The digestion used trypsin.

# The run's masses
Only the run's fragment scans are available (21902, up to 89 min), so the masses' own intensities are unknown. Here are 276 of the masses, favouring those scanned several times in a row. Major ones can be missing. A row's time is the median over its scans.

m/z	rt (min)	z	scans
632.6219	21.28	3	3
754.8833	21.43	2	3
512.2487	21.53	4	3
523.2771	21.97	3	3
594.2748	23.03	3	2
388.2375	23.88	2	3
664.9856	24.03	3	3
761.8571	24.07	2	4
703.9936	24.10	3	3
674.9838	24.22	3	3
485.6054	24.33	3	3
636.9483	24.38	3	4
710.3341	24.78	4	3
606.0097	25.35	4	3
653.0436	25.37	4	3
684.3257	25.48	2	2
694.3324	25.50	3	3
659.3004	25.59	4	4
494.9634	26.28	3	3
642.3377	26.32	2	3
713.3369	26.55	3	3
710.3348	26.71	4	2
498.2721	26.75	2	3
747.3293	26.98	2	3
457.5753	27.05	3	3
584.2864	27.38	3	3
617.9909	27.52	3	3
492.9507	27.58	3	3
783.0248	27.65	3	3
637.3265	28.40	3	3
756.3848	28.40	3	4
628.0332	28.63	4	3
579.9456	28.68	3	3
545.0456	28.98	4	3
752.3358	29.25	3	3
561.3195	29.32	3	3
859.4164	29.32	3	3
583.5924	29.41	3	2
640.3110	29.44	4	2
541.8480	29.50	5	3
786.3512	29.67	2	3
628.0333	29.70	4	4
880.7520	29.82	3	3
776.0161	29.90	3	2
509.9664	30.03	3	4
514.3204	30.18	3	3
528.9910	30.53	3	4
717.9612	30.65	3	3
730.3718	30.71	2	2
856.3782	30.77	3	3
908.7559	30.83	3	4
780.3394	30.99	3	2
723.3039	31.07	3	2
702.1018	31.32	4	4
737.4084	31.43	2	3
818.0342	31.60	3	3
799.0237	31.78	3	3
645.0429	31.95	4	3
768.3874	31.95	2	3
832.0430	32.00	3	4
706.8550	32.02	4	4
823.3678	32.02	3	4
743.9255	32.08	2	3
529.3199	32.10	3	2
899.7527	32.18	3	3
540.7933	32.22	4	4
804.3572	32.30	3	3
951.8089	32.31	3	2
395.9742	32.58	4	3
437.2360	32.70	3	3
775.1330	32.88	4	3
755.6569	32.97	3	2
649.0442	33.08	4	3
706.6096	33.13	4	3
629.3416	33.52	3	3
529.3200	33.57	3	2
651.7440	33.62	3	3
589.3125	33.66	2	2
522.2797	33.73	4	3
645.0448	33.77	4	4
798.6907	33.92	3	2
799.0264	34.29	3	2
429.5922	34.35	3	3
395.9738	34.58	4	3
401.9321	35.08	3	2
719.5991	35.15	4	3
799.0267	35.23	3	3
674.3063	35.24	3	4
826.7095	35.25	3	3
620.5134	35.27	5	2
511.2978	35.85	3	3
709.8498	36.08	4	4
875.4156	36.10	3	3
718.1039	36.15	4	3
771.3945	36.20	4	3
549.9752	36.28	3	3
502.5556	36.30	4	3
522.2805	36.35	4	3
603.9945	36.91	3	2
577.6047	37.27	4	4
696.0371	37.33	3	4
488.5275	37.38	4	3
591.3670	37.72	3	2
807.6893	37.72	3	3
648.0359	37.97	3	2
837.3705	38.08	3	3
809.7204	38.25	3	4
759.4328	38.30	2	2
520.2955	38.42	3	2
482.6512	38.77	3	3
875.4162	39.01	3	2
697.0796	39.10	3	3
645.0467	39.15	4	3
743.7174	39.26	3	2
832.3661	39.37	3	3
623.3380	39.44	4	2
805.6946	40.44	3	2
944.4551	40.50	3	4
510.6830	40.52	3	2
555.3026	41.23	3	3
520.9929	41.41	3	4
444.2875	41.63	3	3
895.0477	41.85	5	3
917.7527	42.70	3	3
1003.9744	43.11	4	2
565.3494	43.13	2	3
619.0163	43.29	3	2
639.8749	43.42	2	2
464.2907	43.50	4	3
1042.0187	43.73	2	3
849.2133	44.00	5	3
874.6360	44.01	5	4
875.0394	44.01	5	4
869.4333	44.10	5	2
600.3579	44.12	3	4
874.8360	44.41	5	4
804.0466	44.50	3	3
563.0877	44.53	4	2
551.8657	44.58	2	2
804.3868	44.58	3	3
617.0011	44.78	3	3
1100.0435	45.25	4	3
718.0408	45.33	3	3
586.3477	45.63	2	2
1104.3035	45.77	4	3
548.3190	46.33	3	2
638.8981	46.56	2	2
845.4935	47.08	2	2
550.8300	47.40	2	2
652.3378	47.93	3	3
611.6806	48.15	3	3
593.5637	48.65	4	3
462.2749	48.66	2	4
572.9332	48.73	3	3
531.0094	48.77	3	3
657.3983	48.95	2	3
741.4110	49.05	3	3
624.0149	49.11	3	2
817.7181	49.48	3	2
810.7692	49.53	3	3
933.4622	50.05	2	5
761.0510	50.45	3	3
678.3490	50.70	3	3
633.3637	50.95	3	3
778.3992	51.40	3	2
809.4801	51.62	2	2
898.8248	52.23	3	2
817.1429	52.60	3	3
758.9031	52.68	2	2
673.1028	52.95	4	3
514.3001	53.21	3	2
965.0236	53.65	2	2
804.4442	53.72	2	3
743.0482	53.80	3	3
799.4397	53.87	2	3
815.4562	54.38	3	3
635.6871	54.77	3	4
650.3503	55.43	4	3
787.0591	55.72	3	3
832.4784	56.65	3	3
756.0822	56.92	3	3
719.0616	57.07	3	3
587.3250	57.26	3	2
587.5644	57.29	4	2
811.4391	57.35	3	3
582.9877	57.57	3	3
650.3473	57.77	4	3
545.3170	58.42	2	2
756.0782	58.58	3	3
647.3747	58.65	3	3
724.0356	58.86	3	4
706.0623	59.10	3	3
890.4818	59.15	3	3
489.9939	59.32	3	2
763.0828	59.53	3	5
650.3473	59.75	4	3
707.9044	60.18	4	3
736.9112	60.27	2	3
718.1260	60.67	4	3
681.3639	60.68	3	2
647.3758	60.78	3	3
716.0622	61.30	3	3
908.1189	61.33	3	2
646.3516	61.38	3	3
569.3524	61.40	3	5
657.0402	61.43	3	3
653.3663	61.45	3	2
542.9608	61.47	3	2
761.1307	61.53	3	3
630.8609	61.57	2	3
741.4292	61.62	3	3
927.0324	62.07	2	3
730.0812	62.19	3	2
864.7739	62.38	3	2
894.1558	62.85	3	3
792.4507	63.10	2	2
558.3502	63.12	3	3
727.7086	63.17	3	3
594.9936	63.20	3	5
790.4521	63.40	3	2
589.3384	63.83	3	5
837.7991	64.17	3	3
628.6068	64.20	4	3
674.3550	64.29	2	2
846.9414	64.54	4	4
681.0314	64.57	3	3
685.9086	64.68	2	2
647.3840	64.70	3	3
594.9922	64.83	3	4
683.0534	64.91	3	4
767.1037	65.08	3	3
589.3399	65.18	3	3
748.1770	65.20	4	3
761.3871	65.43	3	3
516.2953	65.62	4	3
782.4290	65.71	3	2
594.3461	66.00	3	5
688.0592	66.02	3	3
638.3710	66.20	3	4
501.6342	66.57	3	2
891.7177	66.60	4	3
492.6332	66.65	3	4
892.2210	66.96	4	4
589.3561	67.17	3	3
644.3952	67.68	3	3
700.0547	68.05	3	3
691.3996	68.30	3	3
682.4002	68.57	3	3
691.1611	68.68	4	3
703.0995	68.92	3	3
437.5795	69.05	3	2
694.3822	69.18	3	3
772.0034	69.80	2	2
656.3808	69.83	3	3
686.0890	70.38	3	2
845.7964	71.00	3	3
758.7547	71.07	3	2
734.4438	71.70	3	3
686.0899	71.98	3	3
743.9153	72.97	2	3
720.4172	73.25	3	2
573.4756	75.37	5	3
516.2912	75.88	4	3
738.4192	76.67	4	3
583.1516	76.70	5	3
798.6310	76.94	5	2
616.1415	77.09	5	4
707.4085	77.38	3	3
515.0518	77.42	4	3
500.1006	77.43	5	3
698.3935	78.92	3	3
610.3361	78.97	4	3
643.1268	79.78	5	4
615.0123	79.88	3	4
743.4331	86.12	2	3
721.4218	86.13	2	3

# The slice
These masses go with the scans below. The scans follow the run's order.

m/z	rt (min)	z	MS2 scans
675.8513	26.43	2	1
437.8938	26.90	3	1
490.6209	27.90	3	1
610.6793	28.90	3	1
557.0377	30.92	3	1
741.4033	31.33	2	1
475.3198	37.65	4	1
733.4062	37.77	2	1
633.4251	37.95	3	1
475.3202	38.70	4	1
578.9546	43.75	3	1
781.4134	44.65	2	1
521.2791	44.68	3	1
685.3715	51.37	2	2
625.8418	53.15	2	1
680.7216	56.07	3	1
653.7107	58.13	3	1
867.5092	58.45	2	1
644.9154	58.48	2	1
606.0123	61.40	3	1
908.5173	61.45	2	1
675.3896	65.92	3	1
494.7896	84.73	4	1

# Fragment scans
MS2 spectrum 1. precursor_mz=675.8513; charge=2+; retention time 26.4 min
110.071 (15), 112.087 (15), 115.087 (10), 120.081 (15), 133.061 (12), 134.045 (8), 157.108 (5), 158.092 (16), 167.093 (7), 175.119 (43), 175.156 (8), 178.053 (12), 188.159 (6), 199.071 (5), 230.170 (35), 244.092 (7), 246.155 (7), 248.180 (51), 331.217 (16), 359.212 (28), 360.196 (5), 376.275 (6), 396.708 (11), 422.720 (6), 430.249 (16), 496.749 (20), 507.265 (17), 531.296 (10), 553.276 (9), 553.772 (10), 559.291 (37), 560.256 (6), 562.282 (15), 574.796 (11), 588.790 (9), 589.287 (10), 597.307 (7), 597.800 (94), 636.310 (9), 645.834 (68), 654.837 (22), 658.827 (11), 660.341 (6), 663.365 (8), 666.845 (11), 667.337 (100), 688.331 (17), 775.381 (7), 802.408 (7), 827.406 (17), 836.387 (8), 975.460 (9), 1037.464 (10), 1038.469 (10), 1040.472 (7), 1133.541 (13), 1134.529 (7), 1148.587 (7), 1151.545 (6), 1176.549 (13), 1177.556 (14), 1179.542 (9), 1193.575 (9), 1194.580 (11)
Top candidate: (tmt)-EAEERFNAR - 0.99
Fragment assignments: precursor-NH3++ = 667.337, y1+ = 175.119, b3+ = 559.291, intact tag = 230.170, b1+ = 359.212, y8++ = 496.749, b4+ = 688.331, y4+ = 507.265, b5-NH3+ = 827.406, a1+ = 331.217, y1-NH3+ = 158.092, b2+ = 430.249, immonium R-NH3 = 112.087, immonium F = 120.081, y6++ = 396.708, precursor-H2O++ = 666.845, b8++ iso1 = 589.287, a3+ = 531.296, b8++ = 588.790, y8-NH3+ = 975.460, b7++ = 553.276, y5+ = 663.365, y6-NH3+ = 775.381, y2+ = 246.155, b5++ = 422.720, a4+ = 660.341, y1-H2O+ = 157.108, y3+ = 360.196

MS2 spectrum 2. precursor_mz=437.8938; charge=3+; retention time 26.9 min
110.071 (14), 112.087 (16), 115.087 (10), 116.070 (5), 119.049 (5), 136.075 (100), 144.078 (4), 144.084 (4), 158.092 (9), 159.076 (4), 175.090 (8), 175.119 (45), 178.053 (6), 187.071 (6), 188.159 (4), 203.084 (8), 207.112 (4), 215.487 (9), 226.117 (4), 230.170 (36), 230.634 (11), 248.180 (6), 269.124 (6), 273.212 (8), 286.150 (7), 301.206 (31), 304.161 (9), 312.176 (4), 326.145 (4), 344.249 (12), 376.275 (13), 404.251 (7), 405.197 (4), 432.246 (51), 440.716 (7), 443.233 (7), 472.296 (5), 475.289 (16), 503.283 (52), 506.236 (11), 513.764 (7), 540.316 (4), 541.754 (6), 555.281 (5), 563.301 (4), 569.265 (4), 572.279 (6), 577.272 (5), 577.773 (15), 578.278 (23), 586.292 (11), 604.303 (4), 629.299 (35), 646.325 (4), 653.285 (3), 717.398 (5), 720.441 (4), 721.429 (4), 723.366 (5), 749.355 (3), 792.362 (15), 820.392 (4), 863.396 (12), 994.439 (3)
Top candidate: (tmt)-AMAYGERER - 0.99
Fragment assignments: immonium Y = 136.075, b3+ = 503.283, b2+ = 432.246, y1+ = 175.119, intact tag = 230.170, y5-NH3+ = 629.299, b1+ = 301.206, immonium R-NH3 = 112.087, a3+ = 475.289, y6-NH3+ = 792.362, y7-NH3+ = 863.396, y8++ = 506.236, y3++ = 230.634, y2+ = 304.161, y1-NH3+ = 158.092, int(MA-CO) = 175.090, a1+ = 273.212, int(MA) = 203.084, a2+ = 404.251, y3-NH3+ = 443.233, y2-H2O+ = 286.150, y7++ = 440.716, y4-NH3+ = 572.279, int(GE) = 187.071, b5+ = 723.366, y5+ = 646.325, y6++ = 405.197, int(GE-CO) = 159.076, y8-NH3+ = 994.439

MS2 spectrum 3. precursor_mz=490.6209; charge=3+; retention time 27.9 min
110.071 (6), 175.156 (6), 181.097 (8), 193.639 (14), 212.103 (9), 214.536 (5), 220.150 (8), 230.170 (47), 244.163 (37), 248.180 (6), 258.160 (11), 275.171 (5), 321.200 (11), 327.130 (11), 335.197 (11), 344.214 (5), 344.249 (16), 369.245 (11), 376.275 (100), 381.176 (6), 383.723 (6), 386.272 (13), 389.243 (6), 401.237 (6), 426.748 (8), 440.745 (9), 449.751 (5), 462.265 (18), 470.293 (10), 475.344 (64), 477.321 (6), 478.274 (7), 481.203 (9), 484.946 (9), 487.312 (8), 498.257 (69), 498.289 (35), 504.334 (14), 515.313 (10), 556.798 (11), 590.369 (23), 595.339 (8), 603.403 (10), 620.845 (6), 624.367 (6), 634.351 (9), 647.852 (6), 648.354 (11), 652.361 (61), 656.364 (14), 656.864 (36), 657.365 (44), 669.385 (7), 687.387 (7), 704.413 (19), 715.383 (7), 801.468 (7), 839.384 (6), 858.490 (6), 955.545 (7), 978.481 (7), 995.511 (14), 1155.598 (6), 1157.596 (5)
Top candidate: (tmt)-REPGPNDVK(tmt) - 0.99
Fragment assignments: y1+ = 376.275, b7++ = 498.257, y2+ = 475.344, b4-NH3+ = 652.361, intact tag = 230.170, b2-NH3+ = 498.289, y3+ = 590.369, y4+ = 704.413, b7+ = 995.511, b1++ = 193.639, b1+ = 386.272, b2++ = 258.160, b4++ = 335.197, int(PND) = 327.130, b2+ = 515.313, b6++ = 440.745, int(PN) = 212.103, precursor-NH3+++ = 484.946, int(PGPND) = 481.203, b3-NH3+ = 595.339, b7-NH3+ = 978.481, y4-NH3+ = 687.387, b4+ = 669.385, y7++ = 478.274, y5+ = 801.468, y7+ = 955.545, int(EPGP) = 381.176, y5++ = 401.237, y6+ = 858.490, b5++ = 383.723

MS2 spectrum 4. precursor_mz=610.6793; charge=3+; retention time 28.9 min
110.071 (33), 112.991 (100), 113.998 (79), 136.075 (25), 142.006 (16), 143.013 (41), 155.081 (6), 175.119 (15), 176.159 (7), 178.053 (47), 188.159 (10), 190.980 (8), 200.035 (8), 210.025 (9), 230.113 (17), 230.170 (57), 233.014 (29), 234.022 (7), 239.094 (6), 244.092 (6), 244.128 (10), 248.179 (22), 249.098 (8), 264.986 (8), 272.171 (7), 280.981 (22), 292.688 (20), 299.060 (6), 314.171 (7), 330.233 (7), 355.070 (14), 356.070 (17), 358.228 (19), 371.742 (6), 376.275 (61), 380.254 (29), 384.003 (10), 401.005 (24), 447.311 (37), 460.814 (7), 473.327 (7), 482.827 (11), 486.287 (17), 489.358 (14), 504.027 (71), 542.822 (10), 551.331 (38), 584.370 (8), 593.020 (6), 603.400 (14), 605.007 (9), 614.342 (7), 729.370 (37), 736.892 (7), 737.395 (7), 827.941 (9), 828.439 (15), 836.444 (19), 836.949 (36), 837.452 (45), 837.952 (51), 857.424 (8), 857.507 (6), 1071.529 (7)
Top candidate: (tmt)-QQQDQVDRNIK(tmt) - 0.99
Fragment assignments: y1+ = 376.275, intact tag = 230.170, y7++ = 551.331, b4+ = 729.370, y4++ = 380.254, b1+ = 358.228, b2+ = 486.287, y3+ = 603.400, y2+ = 489.358, y7-NH3++ = 542.822, precursor-NH3+++ = 605.007, b5+ = 857.424, a1+ = 330.233, b7+ = 1071.529, b3+ = 614.342, y5-NH3+ = 857.507, y4-NH3++ = 371.742

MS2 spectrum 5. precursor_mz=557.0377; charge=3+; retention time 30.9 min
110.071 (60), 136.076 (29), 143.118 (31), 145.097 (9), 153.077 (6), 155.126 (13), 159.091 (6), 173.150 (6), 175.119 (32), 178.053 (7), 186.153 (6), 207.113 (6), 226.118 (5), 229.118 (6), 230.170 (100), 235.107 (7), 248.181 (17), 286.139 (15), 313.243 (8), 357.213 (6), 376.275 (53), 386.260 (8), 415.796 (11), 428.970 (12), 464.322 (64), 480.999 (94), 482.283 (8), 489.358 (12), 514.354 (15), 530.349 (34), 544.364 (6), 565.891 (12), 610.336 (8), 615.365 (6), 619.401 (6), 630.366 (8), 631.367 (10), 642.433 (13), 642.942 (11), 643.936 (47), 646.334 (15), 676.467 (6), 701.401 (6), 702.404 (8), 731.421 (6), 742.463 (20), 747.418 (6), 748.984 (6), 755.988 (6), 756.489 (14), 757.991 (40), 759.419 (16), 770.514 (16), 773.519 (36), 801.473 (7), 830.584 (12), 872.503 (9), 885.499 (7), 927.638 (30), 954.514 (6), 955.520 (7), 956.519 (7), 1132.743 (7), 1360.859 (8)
Top candidate: LDGVK(tmt)PPK(tmt)K(tmt) - 0.99
Fragment assignments: intact tag = 230.170, y7+++ = 480.999, y4++ = 464.322, y1+ = 376.275, y4+ = 927.638, b5+ = 742.463, b3+ = 286.139, y3+ = 830.584, y3++ = 415.796, b2+ = 229.118

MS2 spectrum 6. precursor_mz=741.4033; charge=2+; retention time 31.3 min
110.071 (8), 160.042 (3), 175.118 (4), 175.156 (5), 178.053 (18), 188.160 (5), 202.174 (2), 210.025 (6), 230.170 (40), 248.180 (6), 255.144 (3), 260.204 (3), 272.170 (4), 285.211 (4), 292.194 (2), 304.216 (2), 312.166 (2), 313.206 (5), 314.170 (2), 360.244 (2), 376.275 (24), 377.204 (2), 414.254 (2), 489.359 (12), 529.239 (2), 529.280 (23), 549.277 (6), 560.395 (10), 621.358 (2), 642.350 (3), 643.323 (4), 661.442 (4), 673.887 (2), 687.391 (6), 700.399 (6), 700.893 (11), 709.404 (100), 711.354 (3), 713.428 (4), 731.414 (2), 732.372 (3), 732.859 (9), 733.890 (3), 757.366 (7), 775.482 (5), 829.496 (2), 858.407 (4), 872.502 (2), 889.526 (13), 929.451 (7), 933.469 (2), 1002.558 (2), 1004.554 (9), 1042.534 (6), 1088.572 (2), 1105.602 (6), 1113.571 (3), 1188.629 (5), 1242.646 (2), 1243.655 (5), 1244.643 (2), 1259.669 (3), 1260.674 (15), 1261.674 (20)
Top candidate: (tmt)-M(ox)TDNNTALK(tmt) - 0.99
Fragment assignments: precursor-CH4SO++ = 709.404, intact tag = 230.170, y1+ = 376.275, b3-CH4SO+ = 529.280, y6+ = 889.526, y2+ = 489.359, y3+ = 560.395, y7+ = 1004.554, b7-CH4SO+ = 929.451, b5-CH4SO+ = 757.366, y8+ = 1105.602, b8-CH4SO+ = 1042.534, y5+ = 775.482, b4-CH4SO+ = 643.323, b6-CH4SO+ = 858.407, y4+ = 661.442, b2-CH4SO+ = 414.254, b1+ = 377.204, y6-NH3+ = 872.502, y8-NH3+ = 1088.572

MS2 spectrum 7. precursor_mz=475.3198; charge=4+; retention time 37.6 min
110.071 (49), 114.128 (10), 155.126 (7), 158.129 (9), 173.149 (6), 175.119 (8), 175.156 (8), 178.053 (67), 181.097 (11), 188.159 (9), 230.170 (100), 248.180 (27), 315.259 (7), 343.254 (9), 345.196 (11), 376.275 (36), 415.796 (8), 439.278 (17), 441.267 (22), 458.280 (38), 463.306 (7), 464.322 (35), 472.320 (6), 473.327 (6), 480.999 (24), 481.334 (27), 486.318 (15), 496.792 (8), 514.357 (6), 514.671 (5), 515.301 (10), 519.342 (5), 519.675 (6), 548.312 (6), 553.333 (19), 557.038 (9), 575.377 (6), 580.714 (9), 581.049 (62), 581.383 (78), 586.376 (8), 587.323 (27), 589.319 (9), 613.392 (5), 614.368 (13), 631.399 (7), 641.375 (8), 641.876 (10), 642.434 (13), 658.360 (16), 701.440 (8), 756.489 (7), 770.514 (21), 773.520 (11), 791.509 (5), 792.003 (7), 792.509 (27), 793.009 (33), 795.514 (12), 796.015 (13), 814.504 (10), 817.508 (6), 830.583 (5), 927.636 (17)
Relative to scan 5, the neutral mass is about 229.16 Da heavier. The peaks in common include scan 5's y1+, y3+, y3++, y4+, y4++ and y7+++. Shifted by that mass: scan 5's b2+ to 458.280, b3+ to 515.301.
Top candidate: (tmt)-LDGVK(tmt)PPK(tmt)K(tmt) - 0.99
Fragment assignments: intact tag = 230.170, b2+ = 458.280, y1+ = 376.275, y4++ = 464.322, y7+++ iso1 = 481.334, y7+++ = 480.999, y4+ = 927.636, b5++ = 486.318, b4+ = 614.368, b3+ = 515.301, b1+ = 343.254, a4+ = 586.376, y3++ = 415.796, a1+ = 315.259, y8+++ iso1 = 519.675, y8+++ = 519.342, y3+ = 830.583

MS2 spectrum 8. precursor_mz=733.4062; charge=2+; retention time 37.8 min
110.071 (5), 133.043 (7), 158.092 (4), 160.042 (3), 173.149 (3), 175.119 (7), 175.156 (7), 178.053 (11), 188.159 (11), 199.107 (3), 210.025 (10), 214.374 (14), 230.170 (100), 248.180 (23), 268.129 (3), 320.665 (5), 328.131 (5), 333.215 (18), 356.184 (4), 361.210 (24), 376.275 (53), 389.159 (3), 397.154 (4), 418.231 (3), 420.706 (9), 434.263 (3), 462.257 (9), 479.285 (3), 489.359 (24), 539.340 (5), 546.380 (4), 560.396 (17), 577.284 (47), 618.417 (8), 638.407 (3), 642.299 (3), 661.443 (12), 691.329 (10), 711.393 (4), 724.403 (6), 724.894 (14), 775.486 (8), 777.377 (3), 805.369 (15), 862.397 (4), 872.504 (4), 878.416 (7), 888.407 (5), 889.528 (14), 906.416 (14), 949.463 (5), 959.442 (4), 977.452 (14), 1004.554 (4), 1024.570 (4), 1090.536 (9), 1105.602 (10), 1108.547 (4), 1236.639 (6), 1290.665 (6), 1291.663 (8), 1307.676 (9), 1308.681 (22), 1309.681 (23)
Relative to scan 6, this peptide measures about 15.99 Da lighter. Shared peaks include scan 6's y1+, y2+, y3+, y4+, y5+, y6+, y7+ and y8+. Moved by the same mass: scan 6's b1+ to 361.210.
Top candidate: (tmt)-MTDNNTALK(tmt) - 0.99
Fragment assignments: intact tag = 230.170, y1+ = 376.275, b3+ = 577.284, b1+ = 361.210, y2+ = 489.359, a1+ = 333.215, y3+ = 560.396, b5+ = 805.369, precursor-NH3++ = 724.894, y6+ = 889.528, b7+ = 977.452, b6+ = 906.416, y4+ = 661.443, b4+ = 691.329, y8+ = 1105.602, b8+ = 1090.536, b2+ = 462.257, y5+ = 775.486, a6+ = 878.416, precursor-H2O++ = 724.403, b6-H2O+ = 888.407, a7+ = 949.463, b7-H2O+ = 959.442, y6-NH3+ = 872.504, y7+ = 1004.554, a2+ = 434.263, a5+ = 777.377

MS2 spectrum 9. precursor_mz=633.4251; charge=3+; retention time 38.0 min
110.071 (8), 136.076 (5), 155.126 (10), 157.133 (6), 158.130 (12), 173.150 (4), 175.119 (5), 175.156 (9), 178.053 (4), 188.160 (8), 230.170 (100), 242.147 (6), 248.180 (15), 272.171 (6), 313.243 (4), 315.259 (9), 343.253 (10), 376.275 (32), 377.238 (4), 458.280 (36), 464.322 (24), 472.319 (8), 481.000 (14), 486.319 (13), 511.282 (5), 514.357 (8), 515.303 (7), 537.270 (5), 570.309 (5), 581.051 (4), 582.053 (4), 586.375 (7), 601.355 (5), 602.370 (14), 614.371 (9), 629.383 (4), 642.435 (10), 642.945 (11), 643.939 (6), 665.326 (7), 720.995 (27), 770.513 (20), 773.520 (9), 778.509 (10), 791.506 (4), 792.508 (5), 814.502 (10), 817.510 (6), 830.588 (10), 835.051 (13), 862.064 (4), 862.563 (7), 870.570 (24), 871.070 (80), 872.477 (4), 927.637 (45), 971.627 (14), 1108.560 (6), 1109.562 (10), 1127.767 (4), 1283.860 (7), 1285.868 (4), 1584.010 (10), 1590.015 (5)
The same neutral mass as scan 7, at another charge and at about the same time. The peaks in common include scan 7's b3+, b4+, b5++, y1+, y3+, y4+, y4++ and y7+++.
Top candidate: (tmt)-LDGVK(tmt)PPK(tmt)K(tmt) - 0.99
Fragment assignments: intact tag = 230.170, y4+ = 927.637, b2+ = 458.280, y1+ = 376.275, y7++ = 720.995, y4++ = 464.322, b5+ = 971.627, y7+++ = 481.000, b5++ = 486.319, y5++ = 642.945, y3+ = 830.588, b1+ = 343.253, y8++ = 778.509, b4+ = 614.371, a1+ = 315.259, int(GVK(tmt)) = 514.357, b3+ = 515.303, a4+ = 586.375, int(DGVK(tmt)) = 629.383

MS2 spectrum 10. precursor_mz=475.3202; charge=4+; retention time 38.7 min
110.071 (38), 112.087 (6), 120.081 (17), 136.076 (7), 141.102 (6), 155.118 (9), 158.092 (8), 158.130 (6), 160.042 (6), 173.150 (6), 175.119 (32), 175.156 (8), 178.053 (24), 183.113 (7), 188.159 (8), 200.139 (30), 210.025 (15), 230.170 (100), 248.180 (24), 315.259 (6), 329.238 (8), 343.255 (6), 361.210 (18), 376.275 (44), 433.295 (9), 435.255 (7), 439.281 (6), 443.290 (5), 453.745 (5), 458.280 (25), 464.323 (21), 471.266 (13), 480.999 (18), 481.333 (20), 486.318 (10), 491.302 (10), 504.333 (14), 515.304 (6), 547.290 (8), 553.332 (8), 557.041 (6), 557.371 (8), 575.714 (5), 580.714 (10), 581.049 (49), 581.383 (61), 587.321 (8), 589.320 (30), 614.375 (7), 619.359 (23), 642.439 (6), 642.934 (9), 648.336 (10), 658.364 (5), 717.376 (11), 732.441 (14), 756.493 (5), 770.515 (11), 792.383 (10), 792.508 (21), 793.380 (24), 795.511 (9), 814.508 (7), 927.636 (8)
Same precursor as scan 7. Recurring here: scan 7's b2+, b3+, b4+, b5++, y1+, y4+, y4++ and y7+++.
Top candidate: (tmt)-LDGVK(tmt)PPK(tmt)K(tmt) - 0.99
Fragment assignments: intact tag = 230.170, y1+ = 376.275, b2+ = 458.280, y4++ = 464.323, y7+++ iso1 = 481.333, y7+++ = 480.999, b5++ = 486.318, y4+ = 927.636, b4+ = 614.375, b3+ = 515.304, b1+ = 343.255, a1+ = 315.259

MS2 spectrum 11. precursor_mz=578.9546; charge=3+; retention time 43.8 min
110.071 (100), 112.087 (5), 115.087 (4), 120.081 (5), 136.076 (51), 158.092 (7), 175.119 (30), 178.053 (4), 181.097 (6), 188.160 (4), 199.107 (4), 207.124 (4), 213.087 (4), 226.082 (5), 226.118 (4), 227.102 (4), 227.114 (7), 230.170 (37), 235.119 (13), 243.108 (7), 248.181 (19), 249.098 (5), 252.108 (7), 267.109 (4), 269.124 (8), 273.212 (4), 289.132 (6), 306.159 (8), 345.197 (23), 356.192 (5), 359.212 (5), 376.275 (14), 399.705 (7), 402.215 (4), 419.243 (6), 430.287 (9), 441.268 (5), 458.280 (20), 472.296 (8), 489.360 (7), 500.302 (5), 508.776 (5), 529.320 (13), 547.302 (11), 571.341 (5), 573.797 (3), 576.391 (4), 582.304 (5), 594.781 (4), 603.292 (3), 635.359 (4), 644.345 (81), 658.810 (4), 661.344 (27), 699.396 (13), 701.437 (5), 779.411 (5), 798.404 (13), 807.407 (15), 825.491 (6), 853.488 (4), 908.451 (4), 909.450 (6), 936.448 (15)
Top candidate: (tmt)-DIADYEHNQLMR with an M+1 precursor - 0.99
Fragment assignments: immonium H = 110.071, b4+ = 644.345, immonium Y = 136.076, intact tag = 230.170, y1+ = 175.119, y5+ = 661.344, b1+ = 345.197, b2+ = 458.280, b5+ = 807.407, b6+ = 936.448, b3+ = 529.320, y6+ = 798.404, y4+ = 547.302, a2+ = 430.287, y2+ = 306.159, int(NQ) = 243.108, int(HN) = 252.108, y6++ = 399.705, y1-NH3+ = 158.092, y2-NH3+ = 289.132, a6+ iso1 = 909.450, y3+ = 419.243, a5+ = 779.411, int(NQL) = 356.192, int(EH-H2O) = 249.098, immonium R-NH3 = 112.087, a6+ = 908.451, int(EH) = 267.109, y3-NH3+ = 402.215

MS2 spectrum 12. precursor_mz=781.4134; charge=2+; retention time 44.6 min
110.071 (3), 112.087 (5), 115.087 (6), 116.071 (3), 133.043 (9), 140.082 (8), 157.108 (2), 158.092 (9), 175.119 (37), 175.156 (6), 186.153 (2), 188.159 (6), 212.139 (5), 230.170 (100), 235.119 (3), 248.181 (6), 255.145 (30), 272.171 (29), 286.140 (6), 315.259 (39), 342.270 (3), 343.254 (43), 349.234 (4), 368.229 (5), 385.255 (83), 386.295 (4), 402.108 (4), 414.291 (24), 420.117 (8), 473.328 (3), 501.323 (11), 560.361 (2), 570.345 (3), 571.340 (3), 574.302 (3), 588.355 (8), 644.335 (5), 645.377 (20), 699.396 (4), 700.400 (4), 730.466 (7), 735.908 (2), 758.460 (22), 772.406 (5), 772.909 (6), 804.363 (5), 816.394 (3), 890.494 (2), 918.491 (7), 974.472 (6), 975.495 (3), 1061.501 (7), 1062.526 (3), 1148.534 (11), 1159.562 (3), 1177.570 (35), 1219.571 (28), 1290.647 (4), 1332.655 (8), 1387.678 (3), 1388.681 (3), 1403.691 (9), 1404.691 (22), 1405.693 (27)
Top candidate: (tmt)-IASSGLC(cam)GSDLPR - 0.99
Fragment assignments: intact tag = 230.170, y3+ = 385.255, b1+ = 343.254, a1+ = 315.259, y1+ = 175.119, b10+ = 1177.570, y2-NH3+ = 255.145, y2+ = 272.171, y12+ = 1219.571, b2+ = 414.291, b6+ = 758.460, b5+ = 645.377, b3+ = 501.323, y11+ = 1148.534, y1-NH3+ = 158.092, immonium C(cam) = 133.043, int(C(cam)GSD) = 420.117, b4+ = 588.355, a6+ = 730.466, y10+ = 1061.501, b7+ = 918.491, y9+ = 974.472, precursor-H2O++ iso1 = 772.909, y3-NH3+ = 368.229, precursor-H2O++ = 772.406, y6+ = 644.335, immonium R-NH3 = 112.087, y7+ = 804.363, a2+ = 386.295, b11+ = 1290.647, b10-H2O+ = 1159.562, a3+ = 473.328, b4-H2O+ = 570.345, a4+ = 560.361, a7+ = 890.494, y1-H2O+ = 157.108

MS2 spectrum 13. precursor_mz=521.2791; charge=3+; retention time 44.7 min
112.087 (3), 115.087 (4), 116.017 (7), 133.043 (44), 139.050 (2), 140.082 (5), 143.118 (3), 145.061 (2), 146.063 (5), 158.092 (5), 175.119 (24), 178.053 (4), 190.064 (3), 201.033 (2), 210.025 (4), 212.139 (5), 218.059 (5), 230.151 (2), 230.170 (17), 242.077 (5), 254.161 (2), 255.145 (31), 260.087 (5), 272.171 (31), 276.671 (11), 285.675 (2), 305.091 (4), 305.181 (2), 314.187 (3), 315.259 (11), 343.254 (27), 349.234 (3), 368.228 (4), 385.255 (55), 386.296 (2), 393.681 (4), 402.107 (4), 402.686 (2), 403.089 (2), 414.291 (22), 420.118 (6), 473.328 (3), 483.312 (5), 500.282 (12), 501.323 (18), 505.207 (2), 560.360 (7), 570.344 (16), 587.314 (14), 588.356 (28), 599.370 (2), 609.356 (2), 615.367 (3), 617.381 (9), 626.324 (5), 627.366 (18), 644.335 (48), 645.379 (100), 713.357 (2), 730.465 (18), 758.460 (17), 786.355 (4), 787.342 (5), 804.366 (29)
The same neutral mass as scan 12, at another charge and at about the same time. Shared peaks include scan 12's b4+, b5+, b6+, y1+, y2+, y3+, y6+ and y7+.
Top candidate: (tmt)-IASSGLC(cam)GSDLPR - 0.99
Fragment assignments: b5+ = 645.379, y3+ = 385.255, y6+ = 644.335, immonium C(cam) = 133.043, y2+ = 272.171, y2-NH3+ = 255.145, y7+ = 804.366, b4+ = 588.356, b1+ = 343.254, y1+ = 175.119, b2+ = 414.291, b5-H2O+ = 627.366, a6+ = 730.465, b3+ = 501.323, intact tag = 230.170, b6+ = 758.460, b4-H2O+ = 570.344, y5+ = 587.314, y4+ = 500.282, a1+ = 315.259, a5+ = 617.381, a4+ = 560.360, int(C(cam)GSD) = 420.118, int(C(cam)G) = 218.059, int(GSD-H2O) = 242.077, int(GSD) = 260.087, y1-NH3+ = 158.092, b3-H2O+ = 483.312, y6-H2O+ = 626.324, y7-NH3+ = 787.342, y7-H2O+ = 786.355, y3-NH3+ = 368.228, y7-H2O++ = 393.681, int(C(cam)GS) = 305.091, immonium R-NH3 = 112.087, int(C(cam)G-CO) = 190.064, a3+ = 473.328, a2+ = 386.296, y2-H2O+ = 254.161, y7++ = 402.686, int(SG) = 145.061

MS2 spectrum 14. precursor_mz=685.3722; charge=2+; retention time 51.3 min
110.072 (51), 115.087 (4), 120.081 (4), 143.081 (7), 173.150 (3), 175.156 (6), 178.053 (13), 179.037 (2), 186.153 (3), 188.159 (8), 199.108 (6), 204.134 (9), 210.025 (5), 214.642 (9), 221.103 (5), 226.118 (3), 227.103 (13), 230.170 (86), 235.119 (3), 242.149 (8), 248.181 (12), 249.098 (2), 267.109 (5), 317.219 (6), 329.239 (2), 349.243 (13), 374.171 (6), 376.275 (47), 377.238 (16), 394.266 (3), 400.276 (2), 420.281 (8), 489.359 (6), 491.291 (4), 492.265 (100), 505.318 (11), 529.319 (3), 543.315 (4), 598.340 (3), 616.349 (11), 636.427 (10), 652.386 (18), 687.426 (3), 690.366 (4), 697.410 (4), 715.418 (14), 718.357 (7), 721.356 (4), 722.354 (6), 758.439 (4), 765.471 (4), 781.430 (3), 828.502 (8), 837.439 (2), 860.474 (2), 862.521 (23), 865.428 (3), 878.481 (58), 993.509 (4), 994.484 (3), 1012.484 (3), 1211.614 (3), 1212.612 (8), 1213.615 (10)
Top candidate: (tmt)-FDPEFEK(tmt) - 0.99
Fragment assignments: b2+ = 492.265, intact tag = 230.170, y5+ = 878.481, y1+ = 376.275, y3+ = 652.386, b1+ = 377.238, a1+ = 349.243, int(PE) = 227.103, y2+ = 505.318, b4+ = 718.357, int(PEF) = 374.171, int(PE-CO) = 199.108, immonium F = 120.081, a4+ = 690.366, y6+ = 993.509, y4+ = 781.430, b5+ = 865.428, y5-H2O+ = 860.474, a5+ = 837.439

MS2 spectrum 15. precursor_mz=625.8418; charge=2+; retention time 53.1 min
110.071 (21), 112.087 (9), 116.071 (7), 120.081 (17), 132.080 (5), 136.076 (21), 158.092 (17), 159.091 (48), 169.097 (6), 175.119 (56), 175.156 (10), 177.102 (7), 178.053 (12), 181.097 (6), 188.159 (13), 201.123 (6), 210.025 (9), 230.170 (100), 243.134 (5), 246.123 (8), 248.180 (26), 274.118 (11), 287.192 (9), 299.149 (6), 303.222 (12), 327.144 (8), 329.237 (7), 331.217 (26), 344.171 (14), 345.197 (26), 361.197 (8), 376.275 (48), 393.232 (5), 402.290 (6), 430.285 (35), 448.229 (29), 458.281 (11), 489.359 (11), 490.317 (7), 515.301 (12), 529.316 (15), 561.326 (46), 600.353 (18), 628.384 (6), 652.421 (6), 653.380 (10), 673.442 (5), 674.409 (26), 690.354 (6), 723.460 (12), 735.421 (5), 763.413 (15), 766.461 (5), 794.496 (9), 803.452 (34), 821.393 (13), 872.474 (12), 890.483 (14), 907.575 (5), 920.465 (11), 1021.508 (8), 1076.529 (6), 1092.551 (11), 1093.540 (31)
Top candidate: (tmt)-TVMLESWR - 0.99
Fragment assignments: intact tag = 230.170, y1+ = 175.119, immonium W = 159.091, b3+ = 561.326, b2+ = 430.285, b5+ = 803.452, y3+ = 448.229, b1+ = 331.217, b4+ = 674.409, y1-NH3+ = 158.092, b6+ = 890.483, y2-NH3+ = 344.171, y6+ = 821.393, a1+ = 303.222, b6-H2O+ = 872.474, int(SW) = 274.118, y7+ = 920.465, immonium R-NH3 = 112.087, int(SW-CO) = 246.123, y2+ = 361.197, a2+ = 402.290, y5+ = 690.354, int(LE) = 243.134
Probable second peptide in the scan: (tmt)-DIAAYIK(tmt), charge 2, m/z 626.39; its peaks: y1+ = 376.275, b2+ = 458.281, y2+ = 489.359, b3+ = 529.316, b4+ = 600.353, y3+ = 652.421, y4+ = 723.460, b5+ = 763.413, y5+ = 794.496, y6+ = 907.575

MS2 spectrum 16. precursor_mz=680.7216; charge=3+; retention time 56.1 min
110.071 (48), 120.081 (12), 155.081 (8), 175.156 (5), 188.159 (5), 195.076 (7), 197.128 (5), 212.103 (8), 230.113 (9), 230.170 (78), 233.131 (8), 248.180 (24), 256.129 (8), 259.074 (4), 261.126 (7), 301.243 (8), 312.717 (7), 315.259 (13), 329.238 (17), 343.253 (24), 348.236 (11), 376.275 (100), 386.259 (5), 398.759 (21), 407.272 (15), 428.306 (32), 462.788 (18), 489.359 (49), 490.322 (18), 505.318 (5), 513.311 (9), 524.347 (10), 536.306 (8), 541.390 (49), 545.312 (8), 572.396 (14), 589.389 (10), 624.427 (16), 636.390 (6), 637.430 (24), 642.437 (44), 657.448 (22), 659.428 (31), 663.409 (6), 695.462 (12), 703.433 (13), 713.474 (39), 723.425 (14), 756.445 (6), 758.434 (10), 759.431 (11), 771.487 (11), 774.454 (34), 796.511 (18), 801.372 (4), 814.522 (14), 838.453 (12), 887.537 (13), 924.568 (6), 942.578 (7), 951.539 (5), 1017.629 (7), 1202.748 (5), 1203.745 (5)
Top candidate: (tmt)-VVITATQM(ox)LDSM(ox)IK(tmt) - 0.99
Fragment assignments: y1+ = 376.275, intact tag = 230.170, y2+ = 489.359, b3+ = 541.390, b4+ = 642.437, b5+ = 713.474, y5-CH4SO+ = 774.454, b2+ = 428.306, y4-CH4SO+ = 659.428, b6-H2O+ = 796.511, b1+ = 329.238, b4-H2O+ = 624.427, y4+ = 723.425, b6+ = 814.522, y3-CH4SO+ = 572.396, y6-CH4SO+ = 887.537, y5+ = 838.453, b5-H2O+ = 695.462, int(TQ) = 230.113, a1+ = 301.243, int(M(ox)L-CO) = 233.131, int(TQ-H2O) = 212.103, int(M(ox)L) = 261.126, b7+ = 942.578, b7-H2O+ = 924.568, y3+ = 636.390, y6+ = 951.539

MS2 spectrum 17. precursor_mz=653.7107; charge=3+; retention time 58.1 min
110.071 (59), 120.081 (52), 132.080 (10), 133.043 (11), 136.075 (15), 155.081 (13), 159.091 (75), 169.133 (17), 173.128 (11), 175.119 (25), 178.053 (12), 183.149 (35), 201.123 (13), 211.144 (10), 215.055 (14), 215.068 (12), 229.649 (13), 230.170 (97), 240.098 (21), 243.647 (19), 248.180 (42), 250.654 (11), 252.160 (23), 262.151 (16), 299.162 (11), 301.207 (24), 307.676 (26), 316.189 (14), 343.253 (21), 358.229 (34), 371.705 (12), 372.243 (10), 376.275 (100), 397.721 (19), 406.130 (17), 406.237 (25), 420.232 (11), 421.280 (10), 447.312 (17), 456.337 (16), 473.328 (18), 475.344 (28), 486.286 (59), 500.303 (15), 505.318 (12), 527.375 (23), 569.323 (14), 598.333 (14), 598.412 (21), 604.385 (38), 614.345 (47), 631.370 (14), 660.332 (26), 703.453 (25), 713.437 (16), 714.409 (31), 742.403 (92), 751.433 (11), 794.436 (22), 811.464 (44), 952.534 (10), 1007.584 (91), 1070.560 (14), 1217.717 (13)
Top candidate: (tmt)-AGQQQPLPVPPLLESR - 0.99
Fragment assignments: intact tag = 230.170, b5+ = 742.403, y9+ = 1007.584, b3+ = 486.286, b4+ = 614.345, y7+ = 811.464, b2+ = 358.229, y6+ = 714.409, y7++ = 406.237, y1+ = 175.119, b1+ = 301.207, y7-NH3+ = 794.436, y7-NH3++ = 397.721, y2+ = 262.151, y11+ = 1217.717, int(PPLL) = 421.280, b7+ = 952.534

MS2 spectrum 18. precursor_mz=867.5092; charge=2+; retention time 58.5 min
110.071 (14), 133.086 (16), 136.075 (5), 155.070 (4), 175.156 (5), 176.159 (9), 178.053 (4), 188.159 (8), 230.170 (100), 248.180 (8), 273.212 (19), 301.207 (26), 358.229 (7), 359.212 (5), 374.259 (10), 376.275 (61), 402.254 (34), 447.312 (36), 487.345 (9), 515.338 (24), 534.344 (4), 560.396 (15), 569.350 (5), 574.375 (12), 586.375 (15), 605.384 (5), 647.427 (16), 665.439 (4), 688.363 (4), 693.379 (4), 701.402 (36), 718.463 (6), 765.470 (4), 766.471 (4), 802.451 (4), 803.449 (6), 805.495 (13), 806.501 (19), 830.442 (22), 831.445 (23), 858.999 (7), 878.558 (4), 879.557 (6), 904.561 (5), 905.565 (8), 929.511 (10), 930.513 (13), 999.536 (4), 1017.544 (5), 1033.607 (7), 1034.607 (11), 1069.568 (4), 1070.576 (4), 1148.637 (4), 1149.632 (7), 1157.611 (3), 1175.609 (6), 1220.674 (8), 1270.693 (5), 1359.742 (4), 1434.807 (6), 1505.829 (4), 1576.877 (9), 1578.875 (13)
Top candidate: (tmt)-ATLADEVSASLAK(tmt) - 0.99
Fragment assignments: intact tag = 230.170, y1+ = 376.275, b5+ = 701.402, y2+ = 447.312, b2+ = 402.254, b1+ = 301.207, b3+ = 515.338, b6+ iso1 = 831.445, b6+ = 830.442, a1+ = 273.212, y4+ = 647.427, b4+ = 586.375, y3+ = 560.396, y6+ = 805.495, a2+ = 374.259, b7+ = 929.511, a3+ = 487.345, precursor-NH3++ = 858.999, y8+ = 1033.607, y5+ = 718.463, y7+ = 904.561, b9-H2O+ iso1 = 1070.576, y9+ = 1148.637, b9-H2O+ = 1069.568, a6+ = 802.451

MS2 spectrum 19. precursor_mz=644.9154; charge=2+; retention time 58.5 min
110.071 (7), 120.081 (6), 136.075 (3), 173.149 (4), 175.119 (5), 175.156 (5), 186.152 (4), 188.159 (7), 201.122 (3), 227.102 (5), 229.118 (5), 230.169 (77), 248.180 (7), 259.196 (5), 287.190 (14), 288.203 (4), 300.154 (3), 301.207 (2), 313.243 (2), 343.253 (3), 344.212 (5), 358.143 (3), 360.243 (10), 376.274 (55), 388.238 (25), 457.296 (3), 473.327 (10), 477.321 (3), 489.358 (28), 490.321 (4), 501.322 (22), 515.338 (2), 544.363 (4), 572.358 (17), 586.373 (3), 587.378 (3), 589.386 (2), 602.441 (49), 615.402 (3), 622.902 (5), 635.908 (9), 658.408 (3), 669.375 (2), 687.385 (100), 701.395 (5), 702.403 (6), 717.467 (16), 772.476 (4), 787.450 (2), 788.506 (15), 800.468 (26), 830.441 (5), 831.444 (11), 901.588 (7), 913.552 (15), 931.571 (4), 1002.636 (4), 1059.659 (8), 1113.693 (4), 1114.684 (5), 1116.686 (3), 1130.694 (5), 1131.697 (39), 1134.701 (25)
Top candidate: (tmt)-GTLADILK(tmt) - 0.99
Fragment assignments: b5+ = 687.385, intact tag = 230.169, y1+ = 376.274, y3+ = 602.441, y2+ = 489.358, b6+ = 800.468, b2+ = 388.238, b3+ = 501.322, b4+ = 572.358, y4+ = 717.467, b7+ = 913.552, y5+ = 788.506, b1+ = 287.190, a2+ = 360.243, a3+ = 473.327, precursor-H2O++ = 635.908, y6+ = 901.588, a1+ = 259.196, int(DI) = 229.118, a4+ = 544.363, y7+ = 1002.636, a6+ = 772.476, int(DI-CO) = 201.122, int(LAD) = 300.154, b5-H2O+ = 669.375

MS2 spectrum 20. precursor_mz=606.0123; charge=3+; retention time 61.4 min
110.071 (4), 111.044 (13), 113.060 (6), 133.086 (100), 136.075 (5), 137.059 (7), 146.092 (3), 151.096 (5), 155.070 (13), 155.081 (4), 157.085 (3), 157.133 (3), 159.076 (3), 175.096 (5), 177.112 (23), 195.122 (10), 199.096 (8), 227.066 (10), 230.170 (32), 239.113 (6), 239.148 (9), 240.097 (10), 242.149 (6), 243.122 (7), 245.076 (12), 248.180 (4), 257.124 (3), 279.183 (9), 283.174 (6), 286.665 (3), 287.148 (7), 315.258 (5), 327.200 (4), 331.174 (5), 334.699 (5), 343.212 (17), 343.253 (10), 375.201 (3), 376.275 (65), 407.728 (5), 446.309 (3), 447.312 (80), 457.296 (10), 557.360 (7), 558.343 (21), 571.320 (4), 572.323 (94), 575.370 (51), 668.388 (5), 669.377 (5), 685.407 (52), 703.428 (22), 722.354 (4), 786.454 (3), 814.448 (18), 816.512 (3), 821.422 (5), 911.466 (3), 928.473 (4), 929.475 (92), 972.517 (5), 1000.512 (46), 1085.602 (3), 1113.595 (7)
Top candidate: (tmt)-LNDLEDALQQAK(tmt) - 0.99
Fragment assignments: b3+ = 572.323, b6+ = 929.475, y2+ = 447.312, y1+ = 376.275, b4+ = 685.407, y3+ = 575.370, b7+ = 1000.512, intact tag = 230.170, y4+ = 703.428, y3-NH3+ = 558.343, b5+ = 814.448, int(ED) = 245.076, int(ED-H2O) = 227.066, b2+ = 457.296, b1+ = 343.253, b8+ = 1113.595, y3-H2O+ = 557.360, int(LQ) = 242.149, a7+ = 972.517, a1+ = 315.258, b6-H2O+ = 911.466, int(QQ) = 257.124, a5+ = 786.454, y5+ = 816.512, a8+ = 1085.602

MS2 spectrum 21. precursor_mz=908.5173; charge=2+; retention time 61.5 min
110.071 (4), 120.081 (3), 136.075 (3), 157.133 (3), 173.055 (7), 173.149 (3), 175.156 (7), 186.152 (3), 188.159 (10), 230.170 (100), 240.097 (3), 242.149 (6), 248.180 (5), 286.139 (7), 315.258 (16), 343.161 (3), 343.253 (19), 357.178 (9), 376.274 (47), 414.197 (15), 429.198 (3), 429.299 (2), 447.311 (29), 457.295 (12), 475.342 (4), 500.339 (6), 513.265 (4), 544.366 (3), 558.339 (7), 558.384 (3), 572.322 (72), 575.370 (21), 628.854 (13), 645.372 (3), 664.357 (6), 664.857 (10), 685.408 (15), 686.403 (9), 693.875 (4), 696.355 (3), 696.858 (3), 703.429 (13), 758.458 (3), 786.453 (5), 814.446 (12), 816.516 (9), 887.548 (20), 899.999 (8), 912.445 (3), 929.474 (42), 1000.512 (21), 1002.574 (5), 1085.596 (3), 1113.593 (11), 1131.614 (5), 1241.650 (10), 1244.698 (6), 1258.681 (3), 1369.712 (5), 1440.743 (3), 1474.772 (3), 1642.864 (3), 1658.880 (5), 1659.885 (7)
Same neutral mass as scan 20, at another charge and at about the same time. The peaks in common include scan 20's b6+, b7+, b8+, y1+, y2+, y3+, y4+ and y5+.
Top candidate: (tmt)-LNDLEDALQQAK(tmt) - 0.99
Fragment assignments: intact tag = 230.170, b3+ = 572.322, y1+ = 376.274, b6+ = 929.474, y2+ = 447.311, b7+ = 1000.512, y3+ = 575.370, y6+ = 887.548, b1+ = 343.253, a1+ = 315.258, b4+ = 685.408, y4+ = 703.429, b5+ = 814.446, b2+ = 457.295, b8+ = 1113.593, b9+ = 1241.650, y4-NH3+ = 686.403, y5+ = 816.516, precursor-NH3++ = 899.999, y3-NH3+ = 558.339, y9+ = 1244.698, int(LQ) = 242.149, y7+ = 1002.574, a5+ = 786.453, b10+ = 1369.712, y8+ = 1131.614, b6-NH3+ = 912.445, b11+ = 1440.743, a8+ = 1085.596, int(NDL) = 343.161, int(LEDA) = 429.198, a2+ = 429.299

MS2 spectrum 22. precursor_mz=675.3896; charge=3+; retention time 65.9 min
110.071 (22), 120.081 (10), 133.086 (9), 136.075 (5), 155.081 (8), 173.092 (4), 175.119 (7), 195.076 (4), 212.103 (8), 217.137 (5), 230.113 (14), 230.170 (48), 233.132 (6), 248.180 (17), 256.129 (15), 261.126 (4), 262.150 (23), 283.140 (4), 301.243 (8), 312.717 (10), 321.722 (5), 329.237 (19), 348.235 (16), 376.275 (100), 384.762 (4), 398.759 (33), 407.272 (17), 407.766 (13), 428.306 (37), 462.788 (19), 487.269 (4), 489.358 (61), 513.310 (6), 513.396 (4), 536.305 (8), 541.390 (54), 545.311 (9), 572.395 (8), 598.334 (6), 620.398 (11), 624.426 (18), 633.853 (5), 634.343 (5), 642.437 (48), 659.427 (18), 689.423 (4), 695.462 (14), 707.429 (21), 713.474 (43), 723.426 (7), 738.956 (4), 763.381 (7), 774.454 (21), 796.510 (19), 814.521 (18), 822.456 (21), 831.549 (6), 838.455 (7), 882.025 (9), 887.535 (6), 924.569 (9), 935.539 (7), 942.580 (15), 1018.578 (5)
Compared with scan 16, the neutral mass is about 16.00 Da lighter. Shared peaks include that scan's b2+, b3+, b4+, b5+, b6+, b7+, y1+ and y2+. Shifted by that mass: that scan's y3+ to 620.398, y4+ to 707.429, y5+ to 822.456, y6+ to 935.539.
Top candidate: (tmt)-VVITATQM(ox)LDSMIK(tmt) - 0.99
Fragment assignments: y1+ = 376.275, y2+ = 489.358, b3+ = 541.390, b4+ = 642.437, intact tag = 230.170, b5+ = 713.474, b2+ = 428.306, y4+ = 707.429, y5+ = 822.456, b1+ = 329.237, b6-H2O+ = 796.510, b4-H2O+ = 624.426, b6+ = 814.521, b7+ = 942.580, int(TQ) = 230.113, b5-H2O+ = 695.462, y3+ = 620.398, b7-H2O+ = 924.569, a1+ = 301.243, int(TA-H2O) = 155.081, int(TQ-H2O) = 212.103, y6+ = 935.539, int(M(ox)L-CO) = 233.132, y7-CH4SO+ = 1018.578, int(TA) = 173.092, y4-H2O+ = 689.423, int(M(ox)L) = 261.126, a3+ = 513.396

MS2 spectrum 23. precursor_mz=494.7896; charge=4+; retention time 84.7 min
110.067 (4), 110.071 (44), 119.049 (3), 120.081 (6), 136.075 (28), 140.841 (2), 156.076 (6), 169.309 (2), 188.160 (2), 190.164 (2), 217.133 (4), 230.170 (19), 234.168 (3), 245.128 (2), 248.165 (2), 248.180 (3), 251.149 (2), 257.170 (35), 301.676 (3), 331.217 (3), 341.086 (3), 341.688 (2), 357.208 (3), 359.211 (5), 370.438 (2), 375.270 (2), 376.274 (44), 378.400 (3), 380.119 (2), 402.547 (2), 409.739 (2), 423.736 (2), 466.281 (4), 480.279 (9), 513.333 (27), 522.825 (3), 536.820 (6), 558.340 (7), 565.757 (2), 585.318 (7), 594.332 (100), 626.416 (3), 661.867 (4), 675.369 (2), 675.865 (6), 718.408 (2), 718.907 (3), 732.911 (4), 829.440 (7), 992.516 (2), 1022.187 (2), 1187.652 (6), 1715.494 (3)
Top candidate: (tmt)-ESRPFILDYLHK(tmt) - 0.99
Fragment assignments: b8++ = 594.332, y1+ = 376.274, immonium H = 110.071, y2++ = 257.170, immonium Y = 136.075, y2+ = 513.333, intact tag = 230.170, b6++ = 480.279, b5-NH3+ = 829.440, b3-NH3+ = 585.318, b7++ = 536.820, b9++ = 675.865, b8+ = 1187.652, immonium F = 120.081, b1+ = 359.211, int(PF-CO) = 217.133, b3++ = 301.676, a1+ = 331.217, y3+ = 626.416, b5++ = 423.736, b4-NH3++ = 341.688, int(LH) = 251.149, int(PF) = 245.128

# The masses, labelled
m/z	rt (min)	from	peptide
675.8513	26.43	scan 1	(tmt)-EAEERFNAR
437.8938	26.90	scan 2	(tmt)-AMAYGERER
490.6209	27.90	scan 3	(tmt)-REPGPNDVK(tmt)
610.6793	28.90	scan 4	(tmt)-QQQDQVDRNIK(tmt)
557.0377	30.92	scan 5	LDGVK(tmt)PPK(tmt)K(tmt)
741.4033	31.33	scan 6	(tmt)-M(ox)TDNNTALK(tmt)
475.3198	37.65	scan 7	(tmt)-LDGVK(tmt)PPK(tmt)K(tmt)
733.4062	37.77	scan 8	(tmt)-MTDNNTALK(tmt)
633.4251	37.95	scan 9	(tmt)-LDGVK(tmt)PPK(tmt)K(tmt)
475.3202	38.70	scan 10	(tmt)-LDGVK(tmt)PPK(tmt)K(tmt)
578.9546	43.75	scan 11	(tmt)-DIADYEHNQLMR with an M+1 precursor
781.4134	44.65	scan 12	(tmt)-IASSGLC(cam)GSDLPR
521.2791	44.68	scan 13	(tmt)-IASSGLC(cam)GSDLPR
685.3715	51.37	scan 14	(tmt)-FDPEFEK(tmt)
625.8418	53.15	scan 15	(tmt)-TVMLESWR
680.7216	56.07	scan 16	(tmt)-VVITATQM(ox)LDSM(ox)IK(tmt)
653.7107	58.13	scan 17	(tmt)-AGQQQPLPVPPLLESR
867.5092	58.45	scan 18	(tmt)-ATLADEVSASLAK(tmt)
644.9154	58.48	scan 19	(tmt)-GTLADILK(tmt)
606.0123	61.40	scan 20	(tmt)-LNDLEDALQQAK(tmt)
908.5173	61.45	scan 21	(tmt)-LNDLEDALQQAK(tmt)
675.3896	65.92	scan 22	(tmt)-VVITATQM(ox)LDSMIK(tmt)
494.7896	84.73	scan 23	(tmt)-ESRPFILDYLHK(tmt)